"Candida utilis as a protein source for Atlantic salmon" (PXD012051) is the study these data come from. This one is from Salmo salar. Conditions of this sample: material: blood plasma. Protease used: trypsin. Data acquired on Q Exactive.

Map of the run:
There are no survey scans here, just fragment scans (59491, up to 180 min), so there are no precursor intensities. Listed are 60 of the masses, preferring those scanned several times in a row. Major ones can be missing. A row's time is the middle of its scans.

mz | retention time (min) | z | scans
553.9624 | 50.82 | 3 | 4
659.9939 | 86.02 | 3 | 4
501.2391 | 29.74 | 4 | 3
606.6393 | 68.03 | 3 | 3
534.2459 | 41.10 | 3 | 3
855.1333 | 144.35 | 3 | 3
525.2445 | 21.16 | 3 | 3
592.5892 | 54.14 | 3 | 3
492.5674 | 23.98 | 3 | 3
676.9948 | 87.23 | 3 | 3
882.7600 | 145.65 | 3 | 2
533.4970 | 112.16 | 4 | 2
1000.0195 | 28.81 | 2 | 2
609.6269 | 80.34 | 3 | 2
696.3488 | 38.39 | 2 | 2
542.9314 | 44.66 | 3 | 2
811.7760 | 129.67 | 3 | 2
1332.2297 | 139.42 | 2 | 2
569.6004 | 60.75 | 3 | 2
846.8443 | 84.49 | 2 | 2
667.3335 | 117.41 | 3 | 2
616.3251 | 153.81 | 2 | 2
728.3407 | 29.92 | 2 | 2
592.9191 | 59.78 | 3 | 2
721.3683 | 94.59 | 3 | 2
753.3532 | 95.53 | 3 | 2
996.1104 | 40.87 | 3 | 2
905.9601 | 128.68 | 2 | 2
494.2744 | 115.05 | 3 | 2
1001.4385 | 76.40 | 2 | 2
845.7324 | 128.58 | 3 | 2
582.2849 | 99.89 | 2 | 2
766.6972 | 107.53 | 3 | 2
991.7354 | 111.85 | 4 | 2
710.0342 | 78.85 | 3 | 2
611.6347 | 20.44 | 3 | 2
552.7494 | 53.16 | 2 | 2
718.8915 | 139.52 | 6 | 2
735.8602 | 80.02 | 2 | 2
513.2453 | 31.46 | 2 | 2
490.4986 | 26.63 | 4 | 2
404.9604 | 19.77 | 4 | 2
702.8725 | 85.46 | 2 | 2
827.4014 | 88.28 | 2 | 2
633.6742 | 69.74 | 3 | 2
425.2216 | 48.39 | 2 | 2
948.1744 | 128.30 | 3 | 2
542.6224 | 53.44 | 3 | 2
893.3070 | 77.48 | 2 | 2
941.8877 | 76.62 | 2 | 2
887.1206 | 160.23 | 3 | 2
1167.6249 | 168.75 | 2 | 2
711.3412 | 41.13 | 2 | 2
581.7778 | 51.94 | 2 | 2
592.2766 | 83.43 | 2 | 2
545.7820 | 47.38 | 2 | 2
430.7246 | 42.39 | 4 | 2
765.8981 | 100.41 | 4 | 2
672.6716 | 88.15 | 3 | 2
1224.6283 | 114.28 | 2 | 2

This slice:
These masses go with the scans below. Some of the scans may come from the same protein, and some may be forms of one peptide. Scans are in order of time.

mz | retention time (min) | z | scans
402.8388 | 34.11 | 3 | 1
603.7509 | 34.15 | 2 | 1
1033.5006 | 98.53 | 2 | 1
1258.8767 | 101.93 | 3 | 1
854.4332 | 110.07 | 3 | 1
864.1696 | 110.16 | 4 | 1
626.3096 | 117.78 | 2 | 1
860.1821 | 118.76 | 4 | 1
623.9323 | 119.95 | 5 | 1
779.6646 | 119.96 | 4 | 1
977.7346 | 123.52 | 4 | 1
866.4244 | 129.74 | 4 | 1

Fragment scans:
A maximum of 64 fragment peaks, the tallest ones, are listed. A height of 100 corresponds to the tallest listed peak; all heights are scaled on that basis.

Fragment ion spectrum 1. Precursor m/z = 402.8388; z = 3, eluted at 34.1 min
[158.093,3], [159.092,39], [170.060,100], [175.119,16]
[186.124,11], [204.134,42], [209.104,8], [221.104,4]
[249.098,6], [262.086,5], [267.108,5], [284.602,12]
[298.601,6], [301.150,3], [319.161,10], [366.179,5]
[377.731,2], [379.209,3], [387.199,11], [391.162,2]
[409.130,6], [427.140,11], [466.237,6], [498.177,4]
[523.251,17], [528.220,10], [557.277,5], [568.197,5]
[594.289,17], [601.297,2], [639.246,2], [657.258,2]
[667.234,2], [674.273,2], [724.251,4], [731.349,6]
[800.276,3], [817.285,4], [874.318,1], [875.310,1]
Candidate sequences:
#1 WC[Carbamidomethyl]EHAGFDGK (very strong)
Peaks accounted for: 204.134 [y2] | 319.161 [y3] | 523.251 [y5] | 594.289 [y6] | 731.349 [y7] | 366.179 [y7++] | 186.124 [y2-H2O] | 301.150 [y3-H2O] | 391.162 [internal-AGFD] | 409.130 [internal-C[Carbamidomethyl]EH-H2O] | 427.140 [internal-C[Carbamidomethyl]EH] | 498.177 [internal-C[Carbamidomethyl]EHA] | 159.092 [imm W]

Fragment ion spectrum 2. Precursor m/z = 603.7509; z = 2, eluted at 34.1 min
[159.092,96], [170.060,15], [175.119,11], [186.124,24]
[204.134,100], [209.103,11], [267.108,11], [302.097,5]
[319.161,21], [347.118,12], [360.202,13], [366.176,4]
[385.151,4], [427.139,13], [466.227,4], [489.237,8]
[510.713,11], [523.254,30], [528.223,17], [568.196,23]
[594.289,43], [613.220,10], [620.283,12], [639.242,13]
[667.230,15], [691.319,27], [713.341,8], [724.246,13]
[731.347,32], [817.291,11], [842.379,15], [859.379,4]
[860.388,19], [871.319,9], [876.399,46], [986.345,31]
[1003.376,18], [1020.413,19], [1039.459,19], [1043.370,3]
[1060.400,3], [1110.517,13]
The same neutral mass as scan 1, in a different charge state and at about the same time. The peaks in common include scan 1's y2, y3, y5, y6, y7 and y7++.
Candidate sequences:
#1 WC[Carbamidomethyl]EHAGFDGK (very strong)
Peaks accounted for: 204.134 [y2] | 319.161 [y3] | 466.227 [y4] | 523.254 [y5] | 594.289 [y6] | 731.347 [y7] | 366.176 [y7++] | 860.388 [y8] | 1020.413 [y9] | 510.713 [y9++] | 347.118 [b2] | 613.220 [b4] | 1003.376 [b8] | 1060.400 [b9] | 186.124 [y2-H2O] | 713.341 [y7-H2O] | 842.379 [y8-H2O] | 209.103 [internal-HA] | 267.108 [internal-EH] | 427.139 [internal-C[Carbamidomethyl]EH] | 159.092 [imm W]

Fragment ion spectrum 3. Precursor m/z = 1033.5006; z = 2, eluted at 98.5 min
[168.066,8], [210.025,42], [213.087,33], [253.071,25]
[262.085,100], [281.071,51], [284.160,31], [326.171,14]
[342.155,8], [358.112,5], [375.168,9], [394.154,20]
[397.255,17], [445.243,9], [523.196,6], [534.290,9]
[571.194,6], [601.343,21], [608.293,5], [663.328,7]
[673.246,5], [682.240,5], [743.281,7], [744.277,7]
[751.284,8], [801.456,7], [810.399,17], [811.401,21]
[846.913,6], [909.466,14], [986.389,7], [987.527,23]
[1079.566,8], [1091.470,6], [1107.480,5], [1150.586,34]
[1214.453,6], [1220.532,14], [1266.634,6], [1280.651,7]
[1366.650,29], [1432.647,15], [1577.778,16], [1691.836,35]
Candidate sequences:
#1 TC[Carbamidomethyl]IPDLSEYGETVGFHIK (strong)
Peaks accounted for: 397.255 [y3] | 601.343 [y5] | 801.456 [y7] | 987.527 [y9] | 1150.586 [y10] | 1366.650 [y12] | 1691.836 [y15] | 262.085 [b2] | 375.168 [b3] | 326.171 [internal-IPD] | 342.155 [internal-GFH]

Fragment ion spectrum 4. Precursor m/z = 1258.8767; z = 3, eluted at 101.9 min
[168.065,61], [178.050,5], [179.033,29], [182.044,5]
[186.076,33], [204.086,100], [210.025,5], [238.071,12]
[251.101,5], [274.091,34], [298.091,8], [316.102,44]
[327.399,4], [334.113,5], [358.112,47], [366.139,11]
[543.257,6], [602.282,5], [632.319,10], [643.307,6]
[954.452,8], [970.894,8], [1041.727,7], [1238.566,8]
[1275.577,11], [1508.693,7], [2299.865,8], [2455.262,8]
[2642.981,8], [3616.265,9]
Candidate sequences: no confident match

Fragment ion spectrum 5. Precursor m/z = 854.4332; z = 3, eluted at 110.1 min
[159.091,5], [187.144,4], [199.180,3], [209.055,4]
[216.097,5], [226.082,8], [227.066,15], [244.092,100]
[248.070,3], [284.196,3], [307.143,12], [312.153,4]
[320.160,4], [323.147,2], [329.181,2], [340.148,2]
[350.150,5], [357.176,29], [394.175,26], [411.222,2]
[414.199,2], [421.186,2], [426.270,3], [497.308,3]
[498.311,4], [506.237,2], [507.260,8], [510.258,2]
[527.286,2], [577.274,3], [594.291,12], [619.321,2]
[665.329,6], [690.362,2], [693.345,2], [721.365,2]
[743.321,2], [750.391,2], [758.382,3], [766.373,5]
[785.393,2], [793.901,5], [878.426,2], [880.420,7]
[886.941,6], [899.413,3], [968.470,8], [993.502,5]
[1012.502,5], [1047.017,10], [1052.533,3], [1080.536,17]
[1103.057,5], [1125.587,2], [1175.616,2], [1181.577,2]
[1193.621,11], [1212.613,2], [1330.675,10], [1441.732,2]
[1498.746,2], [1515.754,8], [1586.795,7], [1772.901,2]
Candidate sequences:
#1 DQILGVYWAGQHLSLNTASISC[Carbamidomethyl]K (very strong)
Peaks accounted for: 307.143 [y2] | 394.175 [y3] | 507.260 [y4] | 594.291 [y5] | 665.329 [y6] | 766.373 [y7] | 880.420 [y8] | 993.502 [y9] | 1080.536 [y10] | 1193.621 [y11] | 1330.675 [y12] | 1515.754 [y14] | 758.382 [y14++] | 1586.795 [y15] | 793.901 [y15++] | 886.941 [y16++] | 968.470 [y17++] | 1103.057 [y20++] | 244.092 [b2] | 357.176 [b3] | 527.286 [b5] | 1175.616 [y11-H2O] | 721.365 [y13-NH3++] | 785.393 [y15-NH3++] | 878.426 [y16-NH3++] | 226.082 [b2-H2O] | 227.066 [b2-NH3] | 340.148 [b3-NH3] | 510.258 [b5-NH3] | 216.097 [a2] | 329.181 [a3] | 248.070 [internal-SC[Carbamidomethyl]] | 284.196 [internal-ILG] | 320.160 [internal-GVY] | 323.147 [internal-GQH] | 350.150 [internal-YW] | 421.186 [internal-YWA] | 506.237 [internal-GVYW] | 159.091 [imm W]

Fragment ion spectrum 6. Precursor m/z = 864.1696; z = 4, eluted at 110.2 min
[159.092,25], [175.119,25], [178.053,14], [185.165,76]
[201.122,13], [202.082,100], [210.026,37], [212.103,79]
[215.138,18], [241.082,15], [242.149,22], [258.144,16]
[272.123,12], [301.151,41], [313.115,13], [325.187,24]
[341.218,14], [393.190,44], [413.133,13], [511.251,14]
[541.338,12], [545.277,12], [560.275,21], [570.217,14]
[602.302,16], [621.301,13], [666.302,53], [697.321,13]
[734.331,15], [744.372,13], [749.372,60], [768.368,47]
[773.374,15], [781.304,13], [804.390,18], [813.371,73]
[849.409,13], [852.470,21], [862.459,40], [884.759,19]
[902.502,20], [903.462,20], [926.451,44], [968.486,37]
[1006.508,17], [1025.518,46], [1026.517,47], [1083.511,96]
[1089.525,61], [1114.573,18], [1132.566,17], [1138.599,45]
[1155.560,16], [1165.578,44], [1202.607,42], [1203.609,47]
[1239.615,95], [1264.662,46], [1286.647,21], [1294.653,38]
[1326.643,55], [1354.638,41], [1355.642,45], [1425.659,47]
Candidate sequences:
#1 VLQEGDSAPN[Deamidated]IADLSKEENHTLYIFGWM[Oxidation]TR isolated at M+2 (weak)
#2 VLQEGDSAPNIADLSKEEN[Deamidated]HTLYIFGWM[Oxidation]TR isolated at M+2 (weak)
Fragments explained for the first candidate: 175.119 [y1] | 212.103 [y3++] | 666.302 [y5] | 813.371 [y6] | 926.451 [y7] | 1089.525 [y8] | 1202.607 [y9] | 1326.643 [y22++] | 884.759 [y22+++] | 341.218 [b3] | 602.302 [y5-CH4SO] | 749.372 [y6-CH4SO] | 862.459 [y7-CH4SO] | 1025.518 [y8-CH4SO] | 1138.599 [y9-CH4SO] | 1286.647 [y10-NH3] | 1155.560 [y19-NH3++] | 185.165 [a2] | 159.092 [imm W] | 1026.517 [y8-CH4SO isotope] | 1203.609 [y9 isotope]

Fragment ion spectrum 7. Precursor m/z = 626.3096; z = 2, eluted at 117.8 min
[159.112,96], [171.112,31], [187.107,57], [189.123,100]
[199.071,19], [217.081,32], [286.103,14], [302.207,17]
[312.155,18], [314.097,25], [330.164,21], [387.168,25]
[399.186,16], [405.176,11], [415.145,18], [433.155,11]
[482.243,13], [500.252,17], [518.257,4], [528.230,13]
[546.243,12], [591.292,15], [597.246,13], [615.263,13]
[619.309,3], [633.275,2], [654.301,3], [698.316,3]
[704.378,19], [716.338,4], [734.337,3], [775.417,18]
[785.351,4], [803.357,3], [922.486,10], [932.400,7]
Candidate sequences:
#1 SVMSLTDSELGL (very strong)
Peaks accounted for: 189.123 [y2] | 302.207 [y3] | 187.107 [b2] | 405.176 [b4] | 619.309 [b6] | 734.337 [b7] | 171.112 [y2-H2O] | 387.168 [b4-H2O] | 500.252 [b5-H2O] | 803.357 [b8-H2O] | 932.400 [b9-H2O] | 159.112 [a2] | 199.071 [internal-TD-H2O] | 217.081 [internal-TD] | 312.155 [internal-LTD-H2O] | 330.164 [internal-LTD] | 433.155 [internal-TDSE]

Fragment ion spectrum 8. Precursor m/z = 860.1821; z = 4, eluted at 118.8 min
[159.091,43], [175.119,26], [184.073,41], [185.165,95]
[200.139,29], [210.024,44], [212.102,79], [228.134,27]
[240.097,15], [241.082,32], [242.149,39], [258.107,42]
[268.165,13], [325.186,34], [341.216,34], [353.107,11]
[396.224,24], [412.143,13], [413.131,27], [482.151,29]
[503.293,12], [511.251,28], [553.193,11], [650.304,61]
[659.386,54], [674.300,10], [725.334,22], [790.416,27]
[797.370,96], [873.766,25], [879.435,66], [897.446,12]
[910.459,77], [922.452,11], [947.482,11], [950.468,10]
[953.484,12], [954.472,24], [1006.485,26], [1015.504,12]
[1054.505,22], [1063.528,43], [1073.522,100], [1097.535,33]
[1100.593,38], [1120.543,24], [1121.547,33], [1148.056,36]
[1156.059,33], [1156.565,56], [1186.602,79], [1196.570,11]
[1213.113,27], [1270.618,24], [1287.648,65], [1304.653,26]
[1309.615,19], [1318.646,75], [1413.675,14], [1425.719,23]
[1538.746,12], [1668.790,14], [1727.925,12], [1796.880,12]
Candidate sequences:
#1 VLQEGDSAPNIADLSKEENHTLYIFGWMTR isolated at M+3 (weak)
#2 VLQEGDSAPN[Deamidated]IADLSKEENHTLYIFGWMTR isolated at M+2 (weak)
Fragments explained for the first candidate: 175.119 [y1] | 650.304 [y5] | 797.370 [y6] | 910.459 [y7] | 1073.522 [y8] | 1186.602 [y9] | 1287.648 [y10] | 1538.746 [y12] | 1006.485 [y16++] | 1120.543 [y18++] | 1156.059 [y19++] | 341.216 [b3] | 1270.618 [y10-NH3] | 1054.505 [y17-NH3++] | 185.165 [a2] | 200.139 [internal-NI-CO] | 212.102 [internal-PN] | 228.134 [internal-NI] | 240.097 [internal-QE-H2O] | 242.149 [internal-LQ] | 258.107 [internal-QE] | 325.186 [internal-PNI] | 396.224 [internal-APNI] | 511.251 [internal-PNIAD] | 159.091 [imm W] | 1156.565 [y19++ isotope]

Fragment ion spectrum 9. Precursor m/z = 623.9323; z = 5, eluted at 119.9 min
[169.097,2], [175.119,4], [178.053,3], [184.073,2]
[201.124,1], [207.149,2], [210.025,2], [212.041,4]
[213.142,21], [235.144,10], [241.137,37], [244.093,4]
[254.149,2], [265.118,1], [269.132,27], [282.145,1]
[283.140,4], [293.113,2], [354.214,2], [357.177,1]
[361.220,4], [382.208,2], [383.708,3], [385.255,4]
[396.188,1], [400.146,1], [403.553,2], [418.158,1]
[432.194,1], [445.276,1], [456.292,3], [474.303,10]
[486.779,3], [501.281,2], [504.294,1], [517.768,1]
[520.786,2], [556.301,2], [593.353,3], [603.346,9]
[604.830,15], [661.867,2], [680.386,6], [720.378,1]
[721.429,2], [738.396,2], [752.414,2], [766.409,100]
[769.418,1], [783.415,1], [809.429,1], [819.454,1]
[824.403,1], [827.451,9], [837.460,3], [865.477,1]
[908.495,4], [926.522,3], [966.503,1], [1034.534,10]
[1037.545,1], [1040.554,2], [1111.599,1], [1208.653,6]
Candidate sequences:
#1 GVPHLFSVALSDNTLDQLPANVFSHAPLR (very strong)
Peaks accounted for: 175.119 [y1] | 385.255 [y3] | 456.292 [y4] | 593.353 [y5] | 680.386 [y6] | 827.451 [y7] | 926.522 [y8] | 1040.554 [y9] | 520.786 [y9++] | 1111.599 [y10] | 556.301 [y10++] | 1208.653 [y11] | 604.830 [y11++] | 403.553 [y11+++] | 254.149 [b3] | 504.294 [b5] | 738.396 [b7] | 837.460 [b8] | 908.495 [b9] | 809.429 [y7-H2O] | 720.378 [b7-H2O] | 819.454 [b8-H2O] | 283.140 [internal-PAN] | 357.177 [internal-LDQ] | 382.208 [internal-PANV] | 418.158 [internal-SDNT]

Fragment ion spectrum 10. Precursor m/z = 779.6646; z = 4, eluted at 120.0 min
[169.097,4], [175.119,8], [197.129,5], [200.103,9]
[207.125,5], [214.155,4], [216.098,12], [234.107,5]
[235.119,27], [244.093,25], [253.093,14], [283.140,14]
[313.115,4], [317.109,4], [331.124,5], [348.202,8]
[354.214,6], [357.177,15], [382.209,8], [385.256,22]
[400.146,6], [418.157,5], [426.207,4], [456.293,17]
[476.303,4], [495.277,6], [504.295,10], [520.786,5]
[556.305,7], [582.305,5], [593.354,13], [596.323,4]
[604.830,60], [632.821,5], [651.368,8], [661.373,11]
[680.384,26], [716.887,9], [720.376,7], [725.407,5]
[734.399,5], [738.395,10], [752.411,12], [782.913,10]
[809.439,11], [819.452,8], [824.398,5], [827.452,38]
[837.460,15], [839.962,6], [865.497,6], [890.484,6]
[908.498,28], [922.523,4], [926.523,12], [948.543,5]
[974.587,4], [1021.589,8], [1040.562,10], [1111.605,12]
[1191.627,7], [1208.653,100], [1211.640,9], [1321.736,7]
Same neutral mass as scan 9, at another charge and at about the same time. Recurring here: that scan's y7, y8, y9, y9++, y10, y10++, y11 and y11++.
Candidate sequences:
#1 GVPHLFSVALSDNTLDQLPANVFSHAPLR (very strong)
Peaks accounted for: 175.119 [y1] | 385.256 [y3] | 456.293 [y4] | 593.354 [y5] | 680.384 [y6] | 827.452 [y7] | 926.523 [y8] | 1040.562 [y9] | 520.786 [y9++] | 1111.605 [y10] | 556.305 [y10++] | 1208.653 [y11] | 604.830 [y11++] | 1321.736 [y12] | 661.373 [y12++] | 725.407 [y13++] | 782.913 [y14++] | 504.295 [b5] | 651.368 [b6] | 738.395 [b7] | 837.460 [b8] | 908.498 [b9] | 1021.589 [b10] | 809.439 [y7-H2O] | 1191.627 [y11-NH3] | 596.323 [y11-NH3++] | 716.887 [y13-NH3++] | 720.376 [b7-H2O] | 819.452 [b8-H2O] | 890.484 [b9-H2O] | 169.097 [internal-PA] | 197.129 [internal-VP] | 207.125 [internal-PH-CO] | 216.098 [internal-NT] | 235.119 [internal-PH] | 244.093 [internal-DQ] | 283.140 [internal-PAN] | 313.115 [internal-DNT-H2O] | 317.109 [internal-SDN] | 331.124 [internal-DNT] | 348.202 [internal-PHL] | 357.177 [internal-LDQ] | 382.209 [internal-PANV] | 418.157 [internal-SDNT] | 582.305 [internal-PHLFS]

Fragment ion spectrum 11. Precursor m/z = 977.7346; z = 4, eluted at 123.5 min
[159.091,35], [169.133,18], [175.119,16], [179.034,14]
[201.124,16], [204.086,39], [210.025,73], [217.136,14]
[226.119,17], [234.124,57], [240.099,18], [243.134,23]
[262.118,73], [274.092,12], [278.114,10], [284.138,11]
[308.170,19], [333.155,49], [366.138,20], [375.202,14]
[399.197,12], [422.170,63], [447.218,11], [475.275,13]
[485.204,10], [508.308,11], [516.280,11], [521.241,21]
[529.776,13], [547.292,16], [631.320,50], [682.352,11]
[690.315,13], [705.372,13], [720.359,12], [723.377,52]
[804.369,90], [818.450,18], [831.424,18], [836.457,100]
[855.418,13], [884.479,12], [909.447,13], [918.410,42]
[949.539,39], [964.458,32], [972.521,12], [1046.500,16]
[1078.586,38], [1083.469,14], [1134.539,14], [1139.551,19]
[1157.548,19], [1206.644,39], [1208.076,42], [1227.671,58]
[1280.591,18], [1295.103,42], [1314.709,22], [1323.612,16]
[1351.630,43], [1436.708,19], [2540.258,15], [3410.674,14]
Candidate sequences:
#1 LGHISNTLLEQLSSPQTSN[Deamidated]HLWVAFSQNPWVC[Carbamidomethyl]DK (moderate)
#2 LGHISNTLLEQLSSPQ[Deamidated]TSNHLWVAFSQNPWVC[Carbamidomethyl]DK (very weak)
Fragments explained for the first candidate: 422.170 [y3] | 521.241 [y4] | 804.369 [y6] | 918.410 [y7] | 1295.103 [y22++] | 308.170 [b3] | 723.377 [b7] | 836.457 [b8] | 949.539 [b9] | 475.275 [b9++] | 1078.586 [b10] | 1206.644 [b11] | 720.359 [b20+++] | 705.372 [b7-H2O] | 818.450 [b8-H2O] | 2540.258 [b23-NH3] | 201.124 [internal-IS] | 226.119 [internal-PQ] | 243.134 [internal-LE] | 284.138 [internal-PW] | 159.091 [imm W]

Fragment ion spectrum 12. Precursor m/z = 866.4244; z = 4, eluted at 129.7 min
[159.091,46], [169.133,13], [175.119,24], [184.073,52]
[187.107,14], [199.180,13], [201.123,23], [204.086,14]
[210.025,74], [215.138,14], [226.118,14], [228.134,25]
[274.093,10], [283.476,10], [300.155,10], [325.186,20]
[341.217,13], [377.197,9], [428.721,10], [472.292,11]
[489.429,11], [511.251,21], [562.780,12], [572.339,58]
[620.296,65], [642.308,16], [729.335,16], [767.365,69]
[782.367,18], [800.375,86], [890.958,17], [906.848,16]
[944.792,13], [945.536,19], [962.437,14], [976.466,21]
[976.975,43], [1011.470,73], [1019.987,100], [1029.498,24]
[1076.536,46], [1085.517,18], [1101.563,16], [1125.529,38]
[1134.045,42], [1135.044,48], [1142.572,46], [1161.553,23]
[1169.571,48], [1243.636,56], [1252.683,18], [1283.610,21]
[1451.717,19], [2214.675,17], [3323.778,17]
Candidate sequences:
#1 VLQEGDSAPNIADLSK[Formyl]EENHTLYIFGWMTR (very weak)
Peaks accounted for: 175.119 [y1] | 976.975 [y15++] | 1283.610 [y21++] | 341.217 [b3] | 642.308 [b6] | 729.335 [b7] | 800.375 [b8] | 1011.470 [b10] | 1019.987 [b19++] | 1169.571 [y9-NH3] | 1125.529 [y18-H2O++] | 1161.553 [y19-NH3++] | 782.367 [b8-H2O] | 300.155 [internal-IAD] | 325.186 [internal-PNI] | 511.251 [internal-PNIAD] | 159.091 [imm W]

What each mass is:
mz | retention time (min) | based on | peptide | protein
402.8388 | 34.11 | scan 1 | WC[Carbamidomethyl]EHAGFDGK | Properdin-like (A0A1S3MDI6)
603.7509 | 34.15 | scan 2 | WC[Carbamidomethyl]EHAGFDGK | Properdin-like (A0A1S3MDI6)
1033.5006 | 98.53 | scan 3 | TC[Carbamidomethyl]IPDLSEYGETVGFHIK | Properdin-like (A0A1S3MDI6)
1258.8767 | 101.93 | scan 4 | unknown | -
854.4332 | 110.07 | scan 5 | DQILGVYWAGQHLSLNTASISC[Carbamidomethyl]K | Protein LEG1 homolog (A0A1S3M9N9)
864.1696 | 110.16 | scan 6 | VLQEGDSAPN[Deamidated]IADLSKEENHTLYIFGWM[Oxidation]TR isolated at M+2 (uncertain) | Protein LEG1 homolog (A0A1S3M9N9)
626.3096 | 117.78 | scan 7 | SVMSLTDSELGL | Leucine-rich alpha-2-glycoprotein isoform X1 (A0A1S3M888)
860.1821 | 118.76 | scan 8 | VLQEGDSAPNIADLSKEENHTLYIFGWMTR isolated at M+3 (uncertain) | Protein LEG1 homolog (A0A1S3M9N9)
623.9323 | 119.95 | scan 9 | GVPHLFSVALSDNTLDQLPANVFSHAPLR | Leucine-rich alpha-2-glycoprotein isoform X1 (A0A1S3M888)
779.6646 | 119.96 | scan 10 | GVPHLFSVALSDNTLDQLPANVFSHAPLR | Leucine-rich alpha-2-glycoprotein isoform X1 (A0A1S3M888)
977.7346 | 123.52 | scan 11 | LGHISNTLLEQLSSPQTSN[Deamidated]HLWVAFSQNPWVC[Carbamidomethyl]DK (site uncertain) | Leucine-rich alpha-2-glycoprotein isoform X1 (A0A1S3M888)
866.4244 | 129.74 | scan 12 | VLQEGDSAPNIADLSK[Formyl]EENHTLYIFGWMTR (only a guess) | Protein LEG1 homolog (A0A1S3M9N9), if the peptide is right

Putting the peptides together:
- Scans 1, 2 and 3: 2 peptides of Properdin-like (LOC106572045, A0A1S3MDI6). These scans cover residues 342-351 and 399-416 of its 449 residues.
- Scans 5, 6 and 8: 2 peptides of Protein LEG1 homolog (LOC106571352, A0A1S3M9N9). These scans cover residues 205-227 and 274-303 of its 358 residues. Scan 12 may belong here too.
- Scans 7, 9, 10 and 11: 3 peptides of Leucine-rich alpha-2-glycoprotein isoform X1 (LOC106571173, A0A1S3M888). These scans cover residues 146-174, 303-336 and 370-381 of its 381 residues.